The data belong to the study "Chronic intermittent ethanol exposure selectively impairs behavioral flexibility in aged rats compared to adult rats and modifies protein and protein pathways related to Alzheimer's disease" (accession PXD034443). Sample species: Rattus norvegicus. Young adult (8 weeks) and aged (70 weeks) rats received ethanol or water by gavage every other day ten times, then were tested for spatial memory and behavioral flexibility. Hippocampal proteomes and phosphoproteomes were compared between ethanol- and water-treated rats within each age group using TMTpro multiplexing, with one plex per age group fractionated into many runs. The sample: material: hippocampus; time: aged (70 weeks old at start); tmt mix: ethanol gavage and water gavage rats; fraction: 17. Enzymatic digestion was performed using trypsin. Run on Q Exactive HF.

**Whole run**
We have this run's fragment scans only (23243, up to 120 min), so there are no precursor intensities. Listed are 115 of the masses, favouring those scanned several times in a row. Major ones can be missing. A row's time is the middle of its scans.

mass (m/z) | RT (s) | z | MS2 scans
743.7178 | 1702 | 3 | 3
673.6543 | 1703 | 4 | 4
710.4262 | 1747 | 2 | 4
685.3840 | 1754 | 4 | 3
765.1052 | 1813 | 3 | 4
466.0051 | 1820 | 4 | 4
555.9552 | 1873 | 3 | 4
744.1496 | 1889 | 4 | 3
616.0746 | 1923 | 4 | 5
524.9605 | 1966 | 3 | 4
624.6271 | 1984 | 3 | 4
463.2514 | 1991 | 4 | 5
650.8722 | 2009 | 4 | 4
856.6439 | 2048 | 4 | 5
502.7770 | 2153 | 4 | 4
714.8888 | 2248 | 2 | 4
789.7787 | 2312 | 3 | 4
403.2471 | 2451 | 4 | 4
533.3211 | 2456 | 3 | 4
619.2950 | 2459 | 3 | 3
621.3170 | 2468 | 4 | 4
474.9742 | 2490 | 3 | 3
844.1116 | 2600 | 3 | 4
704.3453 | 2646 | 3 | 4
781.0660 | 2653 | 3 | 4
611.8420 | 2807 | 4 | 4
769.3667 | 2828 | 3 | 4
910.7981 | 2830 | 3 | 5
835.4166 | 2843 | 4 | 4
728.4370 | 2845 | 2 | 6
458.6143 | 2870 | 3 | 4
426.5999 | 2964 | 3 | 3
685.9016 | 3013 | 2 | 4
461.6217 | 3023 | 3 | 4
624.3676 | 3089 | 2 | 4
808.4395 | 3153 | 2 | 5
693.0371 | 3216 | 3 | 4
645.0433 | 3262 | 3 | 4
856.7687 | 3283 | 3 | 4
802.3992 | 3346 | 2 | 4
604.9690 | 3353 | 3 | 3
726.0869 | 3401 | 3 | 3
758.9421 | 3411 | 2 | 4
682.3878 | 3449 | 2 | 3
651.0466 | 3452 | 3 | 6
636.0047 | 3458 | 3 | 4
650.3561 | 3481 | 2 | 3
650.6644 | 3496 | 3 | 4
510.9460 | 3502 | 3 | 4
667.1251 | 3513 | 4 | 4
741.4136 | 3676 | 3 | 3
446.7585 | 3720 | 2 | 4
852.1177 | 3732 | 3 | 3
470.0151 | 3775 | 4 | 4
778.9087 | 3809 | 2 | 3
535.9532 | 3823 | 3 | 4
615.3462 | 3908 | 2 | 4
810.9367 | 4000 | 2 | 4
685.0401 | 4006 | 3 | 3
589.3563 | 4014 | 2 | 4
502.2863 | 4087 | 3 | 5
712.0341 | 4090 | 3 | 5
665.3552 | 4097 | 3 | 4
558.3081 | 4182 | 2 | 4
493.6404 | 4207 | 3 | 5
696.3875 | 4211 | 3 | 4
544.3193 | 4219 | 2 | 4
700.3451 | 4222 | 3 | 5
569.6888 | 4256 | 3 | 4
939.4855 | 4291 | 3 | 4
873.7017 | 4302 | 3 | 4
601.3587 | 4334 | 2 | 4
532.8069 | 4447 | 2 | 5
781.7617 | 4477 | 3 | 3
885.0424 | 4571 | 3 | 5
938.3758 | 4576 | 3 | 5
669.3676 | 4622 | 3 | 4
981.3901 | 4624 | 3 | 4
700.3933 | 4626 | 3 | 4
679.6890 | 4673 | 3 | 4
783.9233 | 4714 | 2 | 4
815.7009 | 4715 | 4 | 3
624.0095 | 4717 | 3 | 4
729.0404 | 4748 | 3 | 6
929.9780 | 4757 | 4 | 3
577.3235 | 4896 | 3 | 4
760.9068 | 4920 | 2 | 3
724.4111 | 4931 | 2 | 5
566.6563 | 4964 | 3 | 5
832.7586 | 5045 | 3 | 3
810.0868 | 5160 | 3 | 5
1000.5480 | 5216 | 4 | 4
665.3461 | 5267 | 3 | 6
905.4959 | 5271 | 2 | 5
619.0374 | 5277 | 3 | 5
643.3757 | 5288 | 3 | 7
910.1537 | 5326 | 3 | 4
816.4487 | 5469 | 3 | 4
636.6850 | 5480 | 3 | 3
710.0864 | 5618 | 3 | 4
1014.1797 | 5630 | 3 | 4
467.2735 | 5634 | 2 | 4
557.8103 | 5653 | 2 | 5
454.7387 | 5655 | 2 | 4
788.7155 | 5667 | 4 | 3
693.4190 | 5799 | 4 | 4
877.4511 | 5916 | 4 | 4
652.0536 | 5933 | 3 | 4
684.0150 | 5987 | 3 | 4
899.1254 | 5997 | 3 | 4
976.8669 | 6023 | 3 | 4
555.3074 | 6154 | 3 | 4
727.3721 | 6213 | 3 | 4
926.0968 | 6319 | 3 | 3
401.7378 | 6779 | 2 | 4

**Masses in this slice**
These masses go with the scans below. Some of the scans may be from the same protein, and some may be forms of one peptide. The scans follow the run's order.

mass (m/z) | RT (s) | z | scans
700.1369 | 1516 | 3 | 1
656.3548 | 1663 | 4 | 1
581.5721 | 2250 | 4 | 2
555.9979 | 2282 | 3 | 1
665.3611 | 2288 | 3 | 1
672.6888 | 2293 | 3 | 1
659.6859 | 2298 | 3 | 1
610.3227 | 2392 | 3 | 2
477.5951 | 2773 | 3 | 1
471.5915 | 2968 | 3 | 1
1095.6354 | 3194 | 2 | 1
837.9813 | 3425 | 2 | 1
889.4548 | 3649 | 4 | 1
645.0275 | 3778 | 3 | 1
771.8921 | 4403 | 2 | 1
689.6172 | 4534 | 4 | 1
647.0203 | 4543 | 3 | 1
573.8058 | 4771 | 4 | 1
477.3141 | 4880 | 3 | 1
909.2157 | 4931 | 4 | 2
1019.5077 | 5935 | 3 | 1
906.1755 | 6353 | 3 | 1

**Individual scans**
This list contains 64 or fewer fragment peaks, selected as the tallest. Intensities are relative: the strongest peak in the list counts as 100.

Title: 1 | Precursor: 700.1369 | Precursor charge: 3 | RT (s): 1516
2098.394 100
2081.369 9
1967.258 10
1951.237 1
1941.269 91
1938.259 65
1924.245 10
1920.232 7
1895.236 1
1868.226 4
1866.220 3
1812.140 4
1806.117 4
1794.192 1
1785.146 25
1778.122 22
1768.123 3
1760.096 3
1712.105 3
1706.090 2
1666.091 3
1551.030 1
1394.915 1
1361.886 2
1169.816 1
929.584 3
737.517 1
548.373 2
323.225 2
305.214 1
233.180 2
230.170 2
Assignments: 548.37 is y2, 929.58 is y5, 1361.89 is y6, 737.52 is b1, 1169.82 is b2, 1551.03 is b5, 2098.39 is precursor, 305.21 is intact tag
Sequence: (+304.21)-K(+304.21)K(+304.21)PQRPK(+304.21) (confidence 0.90)
Protein: Exocyst complex component 4 (Exoc4, Q62824)

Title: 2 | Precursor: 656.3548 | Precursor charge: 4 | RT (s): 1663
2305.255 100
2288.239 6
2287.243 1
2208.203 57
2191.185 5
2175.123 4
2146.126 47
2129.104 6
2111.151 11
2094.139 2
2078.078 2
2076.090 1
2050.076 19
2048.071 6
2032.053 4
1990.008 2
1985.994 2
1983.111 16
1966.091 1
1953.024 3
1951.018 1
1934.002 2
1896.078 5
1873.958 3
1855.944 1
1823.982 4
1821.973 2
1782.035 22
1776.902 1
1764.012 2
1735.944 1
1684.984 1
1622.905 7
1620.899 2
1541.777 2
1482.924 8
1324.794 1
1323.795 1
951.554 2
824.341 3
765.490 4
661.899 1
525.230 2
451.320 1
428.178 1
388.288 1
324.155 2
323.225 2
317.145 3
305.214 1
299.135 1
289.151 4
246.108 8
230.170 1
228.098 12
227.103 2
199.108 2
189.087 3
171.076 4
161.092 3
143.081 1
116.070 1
Assignments: 451.32 is y1, 765.49 is y4, 951.55 is y6, 1482.92 is y8, 1684.98 is y10, 1782.04 is y11, 1896.08 is y12, 1983.11 is y13, 189.09 is b2, 246.11 is b3, 317.15 is b4, 1764.01 is y11-18, 1966.09 is y13-17, 2094.14 is y14-18, 2191.19 is y15-18, 2288.24 is y16-18, 171.08 is b2-18, 228.10 is b3-18, 299.14 is b4-18, 824.34 is b9-17, 161.09 is a2, 289.15 is a4, 324.16 is internal PPE, 428.18 is internal PESN, 525.23 is internal PPESN, 305.21 is intact tag
Sequence: TSGAPPESNPSDVK(+304.21)GEGTRK(+304.21) (confidence 0.99)
Protein: Neurofascin (Nfasc, P97685)

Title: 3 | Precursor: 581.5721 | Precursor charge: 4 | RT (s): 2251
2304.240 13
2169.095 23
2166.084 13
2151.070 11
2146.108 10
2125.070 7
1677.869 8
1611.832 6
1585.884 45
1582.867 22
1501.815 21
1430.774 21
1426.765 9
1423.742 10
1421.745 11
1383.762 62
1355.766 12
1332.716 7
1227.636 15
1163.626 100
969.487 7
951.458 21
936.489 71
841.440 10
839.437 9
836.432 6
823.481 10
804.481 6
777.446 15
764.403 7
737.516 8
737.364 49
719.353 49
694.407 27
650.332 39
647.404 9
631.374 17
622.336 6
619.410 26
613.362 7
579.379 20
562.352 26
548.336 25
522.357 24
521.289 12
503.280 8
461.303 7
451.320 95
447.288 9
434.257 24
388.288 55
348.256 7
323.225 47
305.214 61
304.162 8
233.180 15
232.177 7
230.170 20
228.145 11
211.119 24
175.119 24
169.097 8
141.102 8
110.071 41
Assignments: 451.32 is y1, 579.38 is y2, 694.41 is y3, 841.44 is y4, 434.26 is b1, 521.29 is b2, 650.33 is b3, 737.36 is b4, 836.43 is b5, 951.46 is b6, 1383.76 is b7, 562.35 is y2-17, 777.45 is y4-64, 503.28 is b2-18, 719.35 is b4-18, 622.34 is a3, 1355.77 is a7, 647.40 is internal VDK(+304.21), 305.21 is intact tag
Sequence: (+304.21)-ESESVDK(+304.21)VM(+15.99)DQK(+304.21) (confidence 0.99)
Protein: Heterogeneous nuclear ribonucleoprotein D0 (Hnrnpd, Q9JJ54)

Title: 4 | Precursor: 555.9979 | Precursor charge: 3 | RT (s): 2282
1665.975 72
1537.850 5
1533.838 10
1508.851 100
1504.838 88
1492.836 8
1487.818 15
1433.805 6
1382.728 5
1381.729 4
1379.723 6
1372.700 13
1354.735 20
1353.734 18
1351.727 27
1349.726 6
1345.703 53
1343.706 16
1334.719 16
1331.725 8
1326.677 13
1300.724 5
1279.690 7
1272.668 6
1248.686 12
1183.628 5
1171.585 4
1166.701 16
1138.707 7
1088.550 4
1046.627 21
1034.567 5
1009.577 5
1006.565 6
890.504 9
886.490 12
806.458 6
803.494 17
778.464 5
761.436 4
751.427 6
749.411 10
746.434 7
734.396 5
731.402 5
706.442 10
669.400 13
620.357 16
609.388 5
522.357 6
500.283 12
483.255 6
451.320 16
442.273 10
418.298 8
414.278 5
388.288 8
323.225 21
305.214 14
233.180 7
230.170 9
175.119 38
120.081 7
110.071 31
Assignments: 175.12 is y1, 500.28 is y4, 1046.63 is y6, 1248.69 is y8, 418.30 is b1, 620.36 is b3, 734.40 is b4, 1166.70 is b5, 746.43 is b8^2+, 483.26 is y4-17, 1138.71 is a5, 1665.98 is precursor, 305.21 is intact tag
Sequence: (+304.21)-LSDNK(+304.21)PLDR (confidence 0.98)
Protein: Electrogenic sodium bicarbonate cotransporter 1 (Slc4a4, Q9JI66)

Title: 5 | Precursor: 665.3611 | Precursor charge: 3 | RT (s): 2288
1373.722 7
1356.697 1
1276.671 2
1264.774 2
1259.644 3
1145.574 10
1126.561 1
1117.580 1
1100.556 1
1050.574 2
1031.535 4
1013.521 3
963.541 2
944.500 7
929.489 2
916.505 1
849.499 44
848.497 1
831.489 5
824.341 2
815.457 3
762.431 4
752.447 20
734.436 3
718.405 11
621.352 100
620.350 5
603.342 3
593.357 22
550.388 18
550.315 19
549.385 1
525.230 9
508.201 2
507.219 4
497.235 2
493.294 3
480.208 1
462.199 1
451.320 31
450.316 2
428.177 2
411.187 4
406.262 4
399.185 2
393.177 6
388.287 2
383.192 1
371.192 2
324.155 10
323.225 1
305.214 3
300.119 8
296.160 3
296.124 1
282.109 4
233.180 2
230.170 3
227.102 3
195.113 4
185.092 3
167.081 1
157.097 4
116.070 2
Assignments: 451.32 is y1, 550.39 is y2, 752.45 is y4, 849.50 is y5, 963.54 is y6, 1050.57 is y7, 1276.67 is y9, 1373.72 is y10, 406.26 is b1, 493.29 is b2, 550.32 is b3, 621.35 is b4, 718.41 is b5, 815.46 is b6, 944.50 is b7, 1031.54 is b8, 1145.57 is b9, 734.44 is y4-18, 831.49 is y5-18, 1259.64 is y9-17, 1356.70 is y10-17, 603.34 is b4-18, 1013.52 is b8-18, 593.36 is a4, 916.51 is a7, 1117.58 is a9, 157.10 is internal PS-28, 167.08 is internal PS-18, 185.09 is internal PS, 195.11 is internal PP, 227.10 is internal PE, 282.11 is internal PSD-18, 300.12 is internal PSD, 324.16 is internal PPE, 399.19 is internal PSDV, 411.19 is internal PPES, 428.18 is internal PESN, 525.23 is internal PPESN, 305.21 is intact tag
Sequence: (+304.21)-TSGAPPESNPSDVK(+304.21) (confidence 0.99)
Protein: Neurofascin (Nfasc, P97685)

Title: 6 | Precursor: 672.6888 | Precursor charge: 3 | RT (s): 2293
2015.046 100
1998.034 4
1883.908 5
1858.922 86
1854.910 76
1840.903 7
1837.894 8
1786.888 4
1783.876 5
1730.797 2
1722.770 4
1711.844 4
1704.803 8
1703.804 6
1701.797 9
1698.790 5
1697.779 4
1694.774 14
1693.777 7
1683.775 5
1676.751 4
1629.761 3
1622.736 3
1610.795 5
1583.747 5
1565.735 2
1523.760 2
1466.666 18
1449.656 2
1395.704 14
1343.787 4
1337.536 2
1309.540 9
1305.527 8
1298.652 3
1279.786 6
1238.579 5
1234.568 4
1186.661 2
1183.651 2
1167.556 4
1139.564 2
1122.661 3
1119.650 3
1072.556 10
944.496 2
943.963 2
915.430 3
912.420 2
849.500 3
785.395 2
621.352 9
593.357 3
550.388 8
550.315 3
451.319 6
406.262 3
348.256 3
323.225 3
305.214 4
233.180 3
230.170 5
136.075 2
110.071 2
Assignments: no assignments
Sequence: unknown

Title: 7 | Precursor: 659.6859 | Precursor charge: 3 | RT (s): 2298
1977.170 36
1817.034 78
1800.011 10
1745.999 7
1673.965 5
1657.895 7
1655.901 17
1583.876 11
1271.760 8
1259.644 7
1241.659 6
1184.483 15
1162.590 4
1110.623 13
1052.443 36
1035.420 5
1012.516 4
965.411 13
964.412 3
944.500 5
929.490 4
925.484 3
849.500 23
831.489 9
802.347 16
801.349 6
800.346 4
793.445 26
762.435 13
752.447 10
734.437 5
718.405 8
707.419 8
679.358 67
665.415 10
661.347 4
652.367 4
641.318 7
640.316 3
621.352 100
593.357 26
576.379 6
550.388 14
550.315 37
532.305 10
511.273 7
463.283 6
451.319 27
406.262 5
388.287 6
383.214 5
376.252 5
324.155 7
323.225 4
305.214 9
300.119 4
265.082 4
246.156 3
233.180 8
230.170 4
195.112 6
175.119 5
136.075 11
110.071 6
Compared with scan 5, the neutral mass is about 17.03 Da lighter. The peaks in common include scan 5's b3, b4, b5, b7, y1, y2, y4 and y5. Shifted by that mass: that scan's y9 to 1259.64.
Assignments: 451.32 is y1, 550.39 is y2, 665.42 is y3, 752.45 is y4, 849.50 is y5, 1162.59 is y8, 1259.64 is y9, 406.26 is b1, 550.32 is b3, 621.35 is b4, 718.41 is b5, 944.50 is b7, 734.44 is y4-18, 831.49 is y5-18, 929.49 is y6-17, 532.31 is b3-18, 593.36 is a4, 300.12 is internal PSD, 324.16 is internal PPE, 305.21 is intact tag
Sequence: (+304.21)-TSGAPPESN(-17.03)PSDVK(+304.21) (confidence 0.75); or none of these (confidence 0.25)
Protein: Neurofascin (Nfasc, P97685), if the peptide is right

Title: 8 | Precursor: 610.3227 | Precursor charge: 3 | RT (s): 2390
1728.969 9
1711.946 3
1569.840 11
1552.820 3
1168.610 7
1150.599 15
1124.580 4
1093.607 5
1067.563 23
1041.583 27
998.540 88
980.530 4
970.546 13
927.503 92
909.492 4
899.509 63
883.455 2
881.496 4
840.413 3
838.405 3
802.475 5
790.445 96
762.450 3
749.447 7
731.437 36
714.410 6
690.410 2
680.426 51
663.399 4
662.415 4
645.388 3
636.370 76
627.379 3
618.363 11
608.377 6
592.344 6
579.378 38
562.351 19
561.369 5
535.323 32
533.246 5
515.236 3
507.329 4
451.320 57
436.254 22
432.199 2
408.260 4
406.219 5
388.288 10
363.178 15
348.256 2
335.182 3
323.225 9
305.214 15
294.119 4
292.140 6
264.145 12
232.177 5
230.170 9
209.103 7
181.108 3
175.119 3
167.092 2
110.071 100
Assignments: no assignments
Sequence: no reliable match

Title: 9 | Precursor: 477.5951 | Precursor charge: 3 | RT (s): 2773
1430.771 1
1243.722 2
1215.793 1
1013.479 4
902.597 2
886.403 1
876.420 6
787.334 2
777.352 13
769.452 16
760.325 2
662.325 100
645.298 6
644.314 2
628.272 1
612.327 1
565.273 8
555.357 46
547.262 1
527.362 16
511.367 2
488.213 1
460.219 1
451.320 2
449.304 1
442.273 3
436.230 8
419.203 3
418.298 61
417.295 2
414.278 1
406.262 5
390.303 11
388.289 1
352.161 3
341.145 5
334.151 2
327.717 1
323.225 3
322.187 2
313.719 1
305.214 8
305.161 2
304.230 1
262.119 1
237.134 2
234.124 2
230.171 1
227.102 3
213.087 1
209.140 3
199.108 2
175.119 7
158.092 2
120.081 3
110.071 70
Assignments: 175.12 is y1, 322.19 is y2, 436.23 is y3, 565.27 is y4, 662.33 is y5, 777.35 is y6, 876.42 is y7, 1013.48 is y8, 418.30 is b1, 555.36 is b2, 327.72 is b3^2+, 769.45 is b4, 158.09 is y1-17, 305.16 is y2-17, 419.20 is y3-17, 547.26 is y4-18, 644.31 is y5-18, 645.30 is y5-17, 760.33 is y6-17, 390.30 is a1, 527.36 is a2, 1430.77 is precursor, 199.11 is internal PE-28, 209.14 is internal HV-28, 213.09 is internal DP, 227.10 is internal PE, 234.12 is internal NF-28, 237.13 is internal HV, 262.12 is internal NF, 341.15 is internal PEN, 352.16 is internal HVD, 488.21 is internal PENF, 110.07 is H immonium, 120.08 is F immonium, 305.21 is intact tag
Sequence: (+304.21)-LHVDPENFR (confidence 0.99)
Protein: Hemoglobin subunit beta-1 (Hbb, P02091) (or a close relative)

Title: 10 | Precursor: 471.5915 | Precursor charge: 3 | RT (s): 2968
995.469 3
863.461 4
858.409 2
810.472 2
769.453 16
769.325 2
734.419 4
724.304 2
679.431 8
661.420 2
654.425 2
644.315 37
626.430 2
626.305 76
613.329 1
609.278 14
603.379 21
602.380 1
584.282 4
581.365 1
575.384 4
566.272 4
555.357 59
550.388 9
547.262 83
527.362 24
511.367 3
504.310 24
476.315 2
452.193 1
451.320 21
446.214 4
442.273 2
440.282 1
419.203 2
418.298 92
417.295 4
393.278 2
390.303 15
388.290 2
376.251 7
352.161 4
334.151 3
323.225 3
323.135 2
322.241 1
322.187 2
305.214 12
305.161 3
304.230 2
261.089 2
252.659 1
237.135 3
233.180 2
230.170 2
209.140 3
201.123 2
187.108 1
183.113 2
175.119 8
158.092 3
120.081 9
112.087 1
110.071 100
Relative to scan 9, this peptide measures about 18.01 Da lighter. Recurring here: scan 9's b1, b2, b4, y1 and y2. Moved by the same mass: scan 9's y4 to 547.26, y5 to 644.32, y7 to 858.41, y8 to 995.47.
Assignments: 175.12 is y1, 322.19 is y2, 547.26 is y4, 644.32 is y5, 858.41 is y7, 995.47 is y8, 418.30 is b1, 555.36 is b2, 654.43 is b3, 769.45 is b4, 158.09 is y1-17, 305.16 is y2-17, 419.20 is y3-17, 626.31 is y5-18, 390.30 is a1, 527.36 is a2, 626.43 is a3, 209.14 is internal HV-28, 237.14 is internal HV, 323.14 is internal PE(-18.01)N, 352.16 is internal HVD, 110.07 is H immonium, 112.09 is R-17 immonium, 120.08 is F immonium, 305.21 is intact tag
Sequence: (+304.21)-LHVDPE(-18.01)NFR (confidence 0.90)
Protein: Hemoglobin subunit beta-1 (Hbb, P02091) (or a close relative)

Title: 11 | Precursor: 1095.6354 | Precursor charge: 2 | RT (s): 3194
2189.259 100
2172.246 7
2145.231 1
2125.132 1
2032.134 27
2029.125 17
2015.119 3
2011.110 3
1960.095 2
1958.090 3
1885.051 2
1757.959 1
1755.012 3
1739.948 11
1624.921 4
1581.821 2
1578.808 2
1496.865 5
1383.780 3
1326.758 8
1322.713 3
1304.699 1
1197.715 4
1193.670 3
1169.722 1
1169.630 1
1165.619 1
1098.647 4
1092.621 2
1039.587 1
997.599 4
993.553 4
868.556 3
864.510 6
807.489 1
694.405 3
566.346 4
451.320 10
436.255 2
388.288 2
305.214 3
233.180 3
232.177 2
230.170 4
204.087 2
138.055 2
Assignments: 451.32 is y1, 566.35 is y2, 694.41 is y3, 807.49 is y4, 864.51 is y5, 993.55 is y6, 1092.62 is y7, 1193.67 is y8, 1322.71 is y9, 1755.01 is y10, 436.26 is b1, 868.56 is b2, 997.60 is b3, 1098.65 is b4, 1197.72 is b5, 1326.76 is b6, 1383.78 is b7, 1496.87 is b8, 1624.92 is b9, 1739.95 is b10, 1304.70 is y9-18, 1169.72 is a5, 305.21 is intact tag
Sequence: (+304.21)-MK(+304.21)ETVEGLQDK(+304.21) (confidence 0.99)
Protein: CAP-Gly domain-containing linker protein 2 (Clip2, O55156)

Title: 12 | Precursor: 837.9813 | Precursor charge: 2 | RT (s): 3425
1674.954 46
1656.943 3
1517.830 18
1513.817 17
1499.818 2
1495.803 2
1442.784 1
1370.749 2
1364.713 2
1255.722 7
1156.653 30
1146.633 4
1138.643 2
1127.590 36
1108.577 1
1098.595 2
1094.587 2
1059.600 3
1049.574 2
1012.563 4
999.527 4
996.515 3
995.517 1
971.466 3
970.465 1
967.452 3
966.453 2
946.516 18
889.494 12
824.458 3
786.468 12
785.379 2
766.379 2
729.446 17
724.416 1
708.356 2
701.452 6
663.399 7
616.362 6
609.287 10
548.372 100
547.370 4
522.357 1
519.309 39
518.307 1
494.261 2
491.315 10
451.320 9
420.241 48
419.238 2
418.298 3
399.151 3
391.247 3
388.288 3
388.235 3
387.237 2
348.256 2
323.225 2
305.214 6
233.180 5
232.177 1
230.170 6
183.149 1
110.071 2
Assignments: 451.32 is y1, 548.37 is y2, 663.40 is y3, 889.49 is y5, 946.52 is y6, 1059.60 is y7, 1156.65 is y8, 1255.72 is y9, 420.24 is b1, 519.31 is b2, 616.36 is b3, 729.45 is b4, 786.47 is b5, 1012.56 is b7, 1127.59 is b8, 1138.64 is y8-18, 491.32 is a2, 701.45 is a4, 1674.95 is precursor, 399.15 is internal GPED, 494.26 is internal PLGPE, 609.29 is internal PLGPED, 305.21 is intact tag
Sequence: (+304.21)-DVPLGPEDPK(+304.21) (confidence 0.99)
Protein: Neurofascin (Nfasc, P97685)

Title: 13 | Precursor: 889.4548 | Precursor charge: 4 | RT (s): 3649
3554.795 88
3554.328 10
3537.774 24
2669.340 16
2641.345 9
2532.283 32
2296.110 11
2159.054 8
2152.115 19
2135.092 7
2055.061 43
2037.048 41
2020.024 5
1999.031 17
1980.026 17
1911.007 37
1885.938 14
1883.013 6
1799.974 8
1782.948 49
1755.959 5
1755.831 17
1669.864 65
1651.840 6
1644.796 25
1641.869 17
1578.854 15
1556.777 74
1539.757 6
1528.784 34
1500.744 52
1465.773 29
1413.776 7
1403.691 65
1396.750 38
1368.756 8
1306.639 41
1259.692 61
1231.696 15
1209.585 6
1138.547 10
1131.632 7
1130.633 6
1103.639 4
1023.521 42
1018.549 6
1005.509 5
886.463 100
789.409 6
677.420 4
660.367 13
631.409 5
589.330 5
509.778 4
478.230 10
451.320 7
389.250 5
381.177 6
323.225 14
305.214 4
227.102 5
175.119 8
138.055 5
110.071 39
Assignments: 175.12 is y1, 389.25 is y3, 589.33 is y5, 660.37 is y6, 789.41 is y7, 886.46 is y8, 1023.52 is y9, 1138.55 is y10, 1209.59 is y11, 1306.64 is y12, 1403.69 is y13, 1500.74 is y14, 1644.80 is y16, 1885.94 is y18, 1999.03 is y19, 2159.05 is y20, 2296.11 is y21, 1018.55 is b6, 509.78 is b6^2+, 1131.63 is b7, 1259.69 is b8, 1396.75 is b9, 1556.78 is b10, 1669.86 is b11, 1782.95 is b12, 1911.01 is b13, 2055.06 is b15, 2152.12 is b16, 2532.28 is b20, 2669.34 is b21, 1005.51 is y9-18, 1755.83 is y17-17, 1539.76 is b10-17, 1651.84 is b11-18, 1980.03 is b14-18, 2037.05 is b15-18, 2135.09 is b16-17, 1103.64 is a7, 1231.70 is a8, 1368.76 is a9, 1528.78 is a10, 1641.87 is a11, 1883.01 is a13, 2641.35 is a21, 3554.80 is precursor, 227.10 is internal PE, 381.18 is internal PPAD, 478.23 is internal PPPAD, 110.07 is H immonium, 305.21 is intact tag
Sequence: (+304.21)-RGEIEELQHC(+57.02)LLQSGPPPADHPEAAETLR (confidence 0.99)
Protein: CAP-Gly domain-containing linker protein 2 (Clip2, O55156)

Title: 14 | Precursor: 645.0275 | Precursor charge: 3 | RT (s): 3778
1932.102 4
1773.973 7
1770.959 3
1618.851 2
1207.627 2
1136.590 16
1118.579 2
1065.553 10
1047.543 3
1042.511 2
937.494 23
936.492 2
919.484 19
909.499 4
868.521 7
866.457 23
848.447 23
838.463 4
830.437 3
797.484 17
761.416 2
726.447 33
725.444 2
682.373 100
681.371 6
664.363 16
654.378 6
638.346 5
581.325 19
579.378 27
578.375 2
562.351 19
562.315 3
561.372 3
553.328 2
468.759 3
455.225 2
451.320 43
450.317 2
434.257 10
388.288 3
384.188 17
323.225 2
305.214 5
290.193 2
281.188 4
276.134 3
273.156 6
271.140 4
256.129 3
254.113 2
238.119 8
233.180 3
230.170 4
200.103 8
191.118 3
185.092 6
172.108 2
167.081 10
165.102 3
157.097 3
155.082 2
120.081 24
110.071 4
Assignments: 451.32 is y1, 579.38 is y2, 290.19 is y2^2+, 726.45 is y3, 797.48 is y4, 868.52 is y5, 434.26 is b1, 581.33 is b2, 682.37 is b3, 866.46 is b5, 937.49 is b6, 1065.55 is b7, 1136.59 is b8, 1207.63 is b9, 561.37 is y2-18, 562.35 is y2-17, 664.36 is b3-18, 761.42 is b4-18, 848.45 is b5-18, 919.48 is b6-18, 1047.54 is b7-18, 1118.58 is b8-18, 553.33 is a2, 654.38 is a3, 838.46 is a5, 909.50 is a6, 157.10 is internal PS-28, 167.08 is internal PS-18, 172.11 is internal AQ-28, 185.09 is internal PS, 200.10 is internal AQ, 238.12 is internal PSA-18, 256.13 is internal PSA, 271.14 is internal AQA, 276.13 is internal FQ, 384.19 is internal PSAQ, 455.23 is internal PSAQA, 120.08 is F immonium, 305.21 is intact tag
Sequence: (+304.21)-EFTPSAQAAFQK(+304.21) (confidence 0.99)
Protein: a variant or close relative of Hemoglobin subunit beta-1 (Hbb, P02091)

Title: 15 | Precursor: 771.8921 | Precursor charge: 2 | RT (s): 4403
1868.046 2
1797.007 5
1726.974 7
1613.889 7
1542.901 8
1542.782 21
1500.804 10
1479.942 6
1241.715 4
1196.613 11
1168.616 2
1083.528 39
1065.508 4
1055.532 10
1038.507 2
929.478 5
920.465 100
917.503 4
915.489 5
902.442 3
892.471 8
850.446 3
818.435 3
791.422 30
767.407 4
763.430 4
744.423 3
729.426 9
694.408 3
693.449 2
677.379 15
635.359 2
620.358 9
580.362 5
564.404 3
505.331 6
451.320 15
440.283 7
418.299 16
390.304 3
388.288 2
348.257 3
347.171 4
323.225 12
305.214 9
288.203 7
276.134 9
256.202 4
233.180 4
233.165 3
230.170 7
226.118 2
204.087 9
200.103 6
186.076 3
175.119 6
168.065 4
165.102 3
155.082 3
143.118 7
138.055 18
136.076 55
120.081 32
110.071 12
Assignments: no assignments
Sequence: unknown

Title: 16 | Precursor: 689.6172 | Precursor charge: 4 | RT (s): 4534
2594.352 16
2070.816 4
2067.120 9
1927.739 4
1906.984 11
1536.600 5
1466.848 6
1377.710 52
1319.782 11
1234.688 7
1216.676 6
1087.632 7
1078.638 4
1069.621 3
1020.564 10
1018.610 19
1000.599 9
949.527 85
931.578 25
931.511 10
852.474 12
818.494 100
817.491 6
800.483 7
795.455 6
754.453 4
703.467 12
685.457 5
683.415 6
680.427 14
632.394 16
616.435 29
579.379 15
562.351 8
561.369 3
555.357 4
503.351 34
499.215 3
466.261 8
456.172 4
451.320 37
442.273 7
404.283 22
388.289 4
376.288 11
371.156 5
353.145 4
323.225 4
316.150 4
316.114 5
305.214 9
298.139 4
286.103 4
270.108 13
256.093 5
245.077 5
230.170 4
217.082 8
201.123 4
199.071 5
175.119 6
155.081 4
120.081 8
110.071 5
Assignments: 451.32 is y1, 579.38 is y2, 680.43 is y3, 795.46 is y4, 852.47 is y5, 949.53 is y6, 1020.56 is y7, 404.28 is b1, 503.35 is b2, 616.44 is b3, 703.47 is b4, 818.49 is b5, 931.58 is b6, 1018.61 is b7, 1234.69 is b9, 561.37 is y2-18, 562.35 is y2-17, 931.51 is y6-18, 466.26 is y6-18^2+, 685.46 is b4-18, 800.48 is b5-18, 1000.60 is b7-18, 1087.63 is b8-18, 1216.68 is b9-18, 376.29 is a1, 155.08 is internal PG, 199.07 is internal SE-18, 201.12 is internal IS, 217.08 is internal SE, 245.08 is internal DE, 270.11 is internal PGD, 298.14 is internal EAP, 316.11 is internal DEA, 316.15 is internal ISD, 371.16 is internal PGDT, 499.22 is internal PGDTQ, 305.21 is intact tag
Sequence: (+304.21)-VVISDISSEVGTDEAPGDTQK(+304.21) (confidence 0.99)
Protein: a variant or close relative of STE20-like serine/threonine-protein kinase (Slk, O08815)

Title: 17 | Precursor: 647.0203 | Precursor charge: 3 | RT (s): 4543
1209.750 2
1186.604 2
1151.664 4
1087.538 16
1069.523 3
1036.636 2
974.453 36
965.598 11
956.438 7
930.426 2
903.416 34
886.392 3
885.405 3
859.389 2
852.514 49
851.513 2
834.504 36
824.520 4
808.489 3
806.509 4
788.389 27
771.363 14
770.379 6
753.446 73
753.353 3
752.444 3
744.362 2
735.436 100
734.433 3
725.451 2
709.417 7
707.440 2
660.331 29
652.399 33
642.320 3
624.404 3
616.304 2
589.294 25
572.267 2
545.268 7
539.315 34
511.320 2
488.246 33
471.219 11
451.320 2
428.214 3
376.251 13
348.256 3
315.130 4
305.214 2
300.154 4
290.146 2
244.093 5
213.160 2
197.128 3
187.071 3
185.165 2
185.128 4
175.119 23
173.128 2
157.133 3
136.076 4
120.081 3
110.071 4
Assignments: 175.12 is y1, 290.15 is y2, 488.25 is y4, 589.29 is y5, 660.33 is y6, 788.39 is y7, 903.42 is y8, 974.45 is y9, 1087.54 is y10, 1186.60 is y11, 376.25 is b1, 539.32 is b2, 652.40 is b3, 753.45 is b4, 852.51 is b5, 965.60 is b6, 1036.64 is b7, 1151.66 is b8, 471.22 is y4-17, 572.27 is y5-17, 642.32 is y6-18, 770.38 is y7-18, 771.36 is y7-17, 885.41 is y8-18, 886.39 is y8-17, 956.44 is y9-18, 1069.52 is y10-18, 735.44 is b4-18, 834.50 is b5-18, 348.26 is a1, 511.32 is a2, 624.40 is a3, 725.45 is a4, 824.52 is a5, 157.13 is internal LA-28, 185.13 is internal LA, 185.17 is internal VL-28, 187.07 is internal AD, 213.16 is internal VL, 244.09 is internal DQ, 300.15 is internal LAD, 315.13 is internal ADQ, 428.21 is internal LADQ, 136.08 is Y immonium, 305.21 is intact tag
Sequence: (+304.21)-AYLTVLADQATPTN(+0.98)R (confidence 0.99)
Protein: Neurofascin (Nfasc, P97685)

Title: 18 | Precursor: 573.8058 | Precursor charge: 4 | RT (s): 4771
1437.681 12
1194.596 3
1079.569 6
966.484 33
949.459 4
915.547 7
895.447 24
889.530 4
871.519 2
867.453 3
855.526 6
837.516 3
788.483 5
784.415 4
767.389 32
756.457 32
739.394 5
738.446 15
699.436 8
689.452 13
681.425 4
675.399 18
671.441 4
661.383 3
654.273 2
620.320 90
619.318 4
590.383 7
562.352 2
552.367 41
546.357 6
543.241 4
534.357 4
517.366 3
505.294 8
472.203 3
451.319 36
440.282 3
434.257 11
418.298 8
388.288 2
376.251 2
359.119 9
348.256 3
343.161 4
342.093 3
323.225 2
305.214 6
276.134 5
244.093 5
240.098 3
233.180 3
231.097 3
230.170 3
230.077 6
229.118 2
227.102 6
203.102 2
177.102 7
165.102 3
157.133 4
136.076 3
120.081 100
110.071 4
Assignments: 451.32 is y1, 552.37 is y2, 699.44 is y3, 756.46 is y4, 855.53 is y5, 434.26 is b1, 505.29 is b2, 620.32 is b3, 767.39 is b4, 895.45 is b5, 966.48 is b6, 1079.57 is b7, 1194.60 is b8, 1437.68 is b10, 534.36 is y2-18, 681.43 is y3-18, 738.45 is y4-18, 837.52 is y5-18, 949.46 is b6-17, 739.39 is a4, 867.45 is a5, 229.12 is internal ID, 230.08 is internal DN, 244.09 is internal NE, 276.13 is internal FQ, 343.16 is internal IDN, 359.12 is internal DNE, 472.20 is internal IDNE, 120.08 is F immonium, 305.21 is intact tag
Sequence: (+304.21)-EADFQAIDNEVGFTK(+304.21) (confidence 0.99)
Protein: STE20-like serine/threonine-protein kinase (Slk, O08815)

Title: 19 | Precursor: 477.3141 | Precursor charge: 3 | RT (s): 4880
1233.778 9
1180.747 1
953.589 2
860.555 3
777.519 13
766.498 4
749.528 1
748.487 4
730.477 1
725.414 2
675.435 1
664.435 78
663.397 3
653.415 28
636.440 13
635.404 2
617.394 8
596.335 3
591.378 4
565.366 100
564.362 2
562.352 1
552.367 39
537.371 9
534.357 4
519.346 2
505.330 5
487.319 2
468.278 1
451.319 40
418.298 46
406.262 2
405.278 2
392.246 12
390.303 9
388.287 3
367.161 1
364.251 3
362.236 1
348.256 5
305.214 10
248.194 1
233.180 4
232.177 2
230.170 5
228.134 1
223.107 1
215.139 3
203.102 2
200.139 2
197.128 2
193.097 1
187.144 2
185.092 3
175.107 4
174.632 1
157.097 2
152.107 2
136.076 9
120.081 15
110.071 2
Assignments: 451.32 is y1, 552.37 is y2, 653.42 is y3, 766.50 is y4, 418.30 is b1, 565.37 is b2, 664.44 is b3, 777.52 is b4, 534.36 is y2-18, 635.40 is y3-18, 748.49 is y4-18, 860.56 is b5-18, 390.30 is a1, 537.37 is a2, 636.44 is a3, 749.53 is a4, 175.11 is internal TT-28, 185.09 is internal TT-18, 187.14 is internal LT-28, 197.13 is internal LT-18, 203.10 is internal TT, 215.14 is internal LT, 120.08 is F immonium, 305.21 is intact tag
Sequence: (+304.21)-LFVLTTK(+304.21) (confidence 0.99)
Protein: NudC domain-containing protein 1 (Nudcd1, A0A9K3Y8F7)

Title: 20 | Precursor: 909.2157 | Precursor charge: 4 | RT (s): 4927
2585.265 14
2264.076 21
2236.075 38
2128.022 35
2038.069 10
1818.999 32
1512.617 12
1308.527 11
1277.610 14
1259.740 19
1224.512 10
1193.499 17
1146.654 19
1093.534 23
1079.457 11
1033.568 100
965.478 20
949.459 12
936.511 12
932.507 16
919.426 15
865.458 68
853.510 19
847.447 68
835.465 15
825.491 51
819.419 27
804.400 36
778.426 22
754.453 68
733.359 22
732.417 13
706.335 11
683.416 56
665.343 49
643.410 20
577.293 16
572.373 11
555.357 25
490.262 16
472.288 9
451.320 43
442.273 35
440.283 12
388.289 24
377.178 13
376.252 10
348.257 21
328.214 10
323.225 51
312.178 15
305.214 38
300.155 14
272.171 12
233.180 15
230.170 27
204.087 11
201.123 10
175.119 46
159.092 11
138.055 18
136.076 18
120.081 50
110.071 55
Assignments: 175.12 is y1, 490.26 is y4, 577.29 is y5, 706.34 is y6, 819.42 is y7, 932.51 is y8, 1277.61 is y11, 804.40 is y18^3+, 2585.27 is y20, 376.25 is b1, 665.34 is b4, 778.43 is b5, 865.46 is b6, 847.45 is b6-18, 348.26 is a1, 305.21 is intact tag
Sequence: (+304.21)-ASSDLSIASSEEDK(+304.21)LSQNAC(+57.02)ILESVSER (confidence 0.99)
Protein: STE20-like serine/threonine-protein kinase (Slk, O08815)

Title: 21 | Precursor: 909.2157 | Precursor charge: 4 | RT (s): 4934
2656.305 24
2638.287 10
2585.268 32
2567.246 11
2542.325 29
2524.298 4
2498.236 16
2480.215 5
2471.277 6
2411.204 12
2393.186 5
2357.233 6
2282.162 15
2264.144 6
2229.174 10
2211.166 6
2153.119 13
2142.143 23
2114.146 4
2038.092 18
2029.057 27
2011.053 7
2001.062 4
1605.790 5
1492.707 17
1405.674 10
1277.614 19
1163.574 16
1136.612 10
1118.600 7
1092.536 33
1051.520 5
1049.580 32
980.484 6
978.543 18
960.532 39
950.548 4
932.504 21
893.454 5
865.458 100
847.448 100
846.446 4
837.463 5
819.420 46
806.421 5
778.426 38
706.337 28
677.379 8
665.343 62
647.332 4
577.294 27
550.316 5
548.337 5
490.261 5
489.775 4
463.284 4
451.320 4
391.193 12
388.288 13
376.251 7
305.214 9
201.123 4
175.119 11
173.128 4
The same precursor as scan 20 and at about the same time. The peaks in common include that scan's y1, y4, y5, y6, y7, y8, y11 and y20.
Assignments: 175.12 is y1, 391.19 is y3, 490.26 is y4, 577.29 is y5, 706.34 is y6, 819.42 is y7, 932.50 is y8, 1092.54 is y9, 1163.57 is y10, 1277.61 is y11, 1405.67 is y12, 1492.71 is y13, 1605.79 is y14, 2038.09 is y15, 2153.12 is y16, 2282.16 is y17, 2411.20 is y18, 2498.24 is y19, 2585.27 is y20, 2656.31 is y21, 376.25 is b1, 463.28 is b2, 550.32 is b3, 665.34 is b4, 778.43 is b5, 865.46 is b6, 978.54 is b7, 1049.58 is b8, 1136.61 is b9, 2029.06 is b14, 2142.14 is b15, 2229.17 is b16, 2357.23 is b17, 2471.28 is b18, 2542.33 is b19, 2264.14 is y17-18, 2393.19 is y18-18, 2480.22 is y19-18, 2567.25 is y20-18, 2638.29 is y21-18, 647.33 is b4-18, 847.45 is b6-18, 960.53 is b7-18, 1118.60 is b9-18, 2011.05 is b14-18, 2211.17 is b16-18, 2524.30 is b19-18, 837.46 is a6, 950.55 is a7, 2001.06 is a14, 2114.15 is a15, 173.13 is internal LS-28, 201.12 is internal LS, 548.34 is internal DK(+304.21), 677.38 is internal EDK(+304.21), 806.42 is internal EEDK(+304.21), 305.21 is intact tag
Sequence: (+304.21)-ASSDLSIASSEEDK(+304.21)LSQNAC(+57.02)ILESVSER (confidence 0.99)
Protein: STE20-like serine/threonine-protein kinase (Slk, O08815)

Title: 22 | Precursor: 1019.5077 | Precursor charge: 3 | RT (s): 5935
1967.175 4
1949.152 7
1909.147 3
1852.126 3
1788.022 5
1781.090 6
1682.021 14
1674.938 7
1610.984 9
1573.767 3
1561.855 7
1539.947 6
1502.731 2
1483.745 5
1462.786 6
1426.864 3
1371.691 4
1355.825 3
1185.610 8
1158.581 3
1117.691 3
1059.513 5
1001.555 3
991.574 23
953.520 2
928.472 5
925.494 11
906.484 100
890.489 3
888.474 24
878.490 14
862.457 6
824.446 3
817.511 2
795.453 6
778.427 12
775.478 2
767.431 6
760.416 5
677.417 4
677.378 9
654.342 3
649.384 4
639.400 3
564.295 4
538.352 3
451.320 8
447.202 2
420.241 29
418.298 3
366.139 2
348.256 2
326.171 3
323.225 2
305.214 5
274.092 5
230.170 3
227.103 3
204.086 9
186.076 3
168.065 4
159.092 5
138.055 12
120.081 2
Assignments: 451.32 is y1, 538.35 is y2, 639.40 is y3, 928.47 is y5, 1059.51 is y6, 1158.58 is y7, 1483.75 is y10, 420.24 is b1, 654.34 is b3, 767.43 is b4, 824.45 is b5, 925.49 is b6, 1185.61 is b8, 1371.69 is b9, 1502.73 is b10, 1573.77 is b11, 326.17 is internal PEV, 447.20 is internal PYW, 120.08 is F immonium, 159.09 is W immonium, 305.21 is intact tag
Sequence: (+304.21)-DSFIGTPYWMAPEVVMC(+57.02)ETSK(+304.21) (confidence 0.99)
Protein: STE20-like serine/threonine-protein kinase (Slk, O08815)

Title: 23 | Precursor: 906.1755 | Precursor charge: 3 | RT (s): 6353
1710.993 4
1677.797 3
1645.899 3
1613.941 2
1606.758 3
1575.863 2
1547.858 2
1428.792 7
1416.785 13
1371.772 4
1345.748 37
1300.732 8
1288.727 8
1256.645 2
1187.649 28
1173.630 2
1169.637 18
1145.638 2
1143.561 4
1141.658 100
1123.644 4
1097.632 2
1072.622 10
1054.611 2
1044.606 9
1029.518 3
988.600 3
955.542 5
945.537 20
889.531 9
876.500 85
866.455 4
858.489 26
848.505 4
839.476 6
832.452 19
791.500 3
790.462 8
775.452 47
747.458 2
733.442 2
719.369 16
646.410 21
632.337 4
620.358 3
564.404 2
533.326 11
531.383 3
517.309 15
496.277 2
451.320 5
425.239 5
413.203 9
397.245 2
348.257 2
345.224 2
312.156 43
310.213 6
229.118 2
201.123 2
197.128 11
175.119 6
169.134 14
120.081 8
Assignments: 175.12 is y1, 345.22 is y3, 517.31 is y5, 632.34 is y6, 719.37 is y7, 832.45 is y8, 945.54 is y9, 1044.61 is y10, 1141.66 is y11, 1288.73 is y12, 1345.75 is y13, 1416.79 is y14, 533.33 is b2, 646.41 is b3, 775.45 is b4, 876.50 is b5, 1072.62 is b7, 1187.65 is b8, 1300.73 is b9, 1371.77 is b10, 1428.79 is b11, 1575.86 is b12, 1123.64 is y11-18, 858.49 is b5-18, 955.54 is b6-18, 1054.61 is b7-18, 1169.64 is b8-18, 747.46 is a4, 848.51 is a5, 1547.86 is a12, 169.13 is internal PV-28, 197.13 is internal PV, 201.12 is internal LS, 229.12 is internal DL, 310.21 is internal PVL, 312.16 is internal PVD, 413.20 is internal TPVD, 425.24 is internal PVDL, 496.28 is internal PVDLA, 120.08 is F immonium
Sequence: (+304.21)-DILETPVDLAGFPVLLSDTAGLR (confidence 0.99)
Protein: 5-taurinomethyluridine-[tRNA] synthase subunit GTPB3, mitochondrial (Gtpbp3, Q5PQQ1)

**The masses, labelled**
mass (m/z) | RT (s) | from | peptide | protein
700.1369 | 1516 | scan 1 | (+304.21)-K(+304.21)K(+304.21)PQRPK(+304.21) | Exoc4
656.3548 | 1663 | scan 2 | TSGAPPESNPSDVK(+304.21)GEGTRK(+304.21) | Nfasc
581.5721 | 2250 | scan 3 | (+304.21)-ESESVDK(+304.21)VM(+15.99)DQK(+304.21) | Hnrnpd
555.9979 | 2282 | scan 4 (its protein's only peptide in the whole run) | (+304.21)-LSDNK(+304.21)PLDR | Slc4a4 (rests on one peptide)
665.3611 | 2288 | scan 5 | (+304.21)-TSGAPPESNPSDVK(+304.21) | Nfasc
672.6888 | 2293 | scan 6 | unassigned | -
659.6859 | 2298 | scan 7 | (+304.21)-TSGAPPESN(-17.03)PSDVK(+304.21) (uncertain) | Nfasc, if the peptide is right
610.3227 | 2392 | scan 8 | unassigned | -
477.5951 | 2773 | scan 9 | (+304.21)-LHVDPENFR | Hbb (or a close relative)
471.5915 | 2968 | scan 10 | (+304.21)-LHVDPE(-18.01)NFR | Hbb (or a close relative)
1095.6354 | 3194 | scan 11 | (+304.21)-MK(+304.21)ETVEGLQDK(+304.21) | Clip2
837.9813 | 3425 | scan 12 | (+304.21)-DVPLGPEDPK(+304.21) | Nfasc
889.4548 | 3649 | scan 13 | (+304.21)-RGEIEELQHC(+57.02)LLQSGPPPADHPEAAETLR | Clip2
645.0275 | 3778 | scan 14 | (+304.21)-EFTPSAQAAFQK(+304.21) | a variant or close relative of Hbb
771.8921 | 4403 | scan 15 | unassigned | -
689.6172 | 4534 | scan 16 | (+304.21)-VVISDISSEVGTDEAPGDTQK(+304.21) | a variant or close relative of Slk
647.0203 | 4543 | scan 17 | (+304.21)-AYLTVLADQATPTN(+0.98)R | Nfasc
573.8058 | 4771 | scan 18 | (+304.21)-EADFQAIDNEVGFTK(+304.21) | Slk
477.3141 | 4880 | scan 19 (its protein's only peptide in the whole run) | (+304.21)-LFVLTTK(+304.21) | Nudcd1 (rests on one peptide)
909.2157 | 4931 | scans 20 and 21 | (+304.21)-ASSDLSIASSEEDK(+304.21)LSQNAC(+57.02)ILESVSER | Slk
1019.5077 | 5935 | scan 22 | (+304.21)-DSFIGTPYWMAPEVVMC(+57.02)ETSK(+304.21) | Slk
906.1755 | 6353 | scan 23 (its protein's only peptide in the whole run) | (+304.21)-DILETPVDLAGFPVLLSDTAGLR | Gtpbp3 (rests on one peptide)

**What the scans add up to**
- Scans 2, 5, 12 and 17: 4 peptides of Neurofascin (Nfasc, P97685). These scans cover residues 605-619, 722-741 and 1146-1155 of its 1240 residues. Scan 7 may belong here too.
- Scans 9, 10 and 14: 2 peptides of Hemoglobin subunit beta-1 (Hbb, P02091) or of its close relatives.
- Scans 11 and 13: 2 peptides of CAP-Gly domain-containing linker protein 2 (Clip2, O55156). These scans cover residues 517-545 and 821-831 of its 1046 residues.
- Scans 16, 18, 20, 21 and 22: 4 peptides of STE20-like serine/threonine-protein kinase (Slk, O08815) or of its close relatives.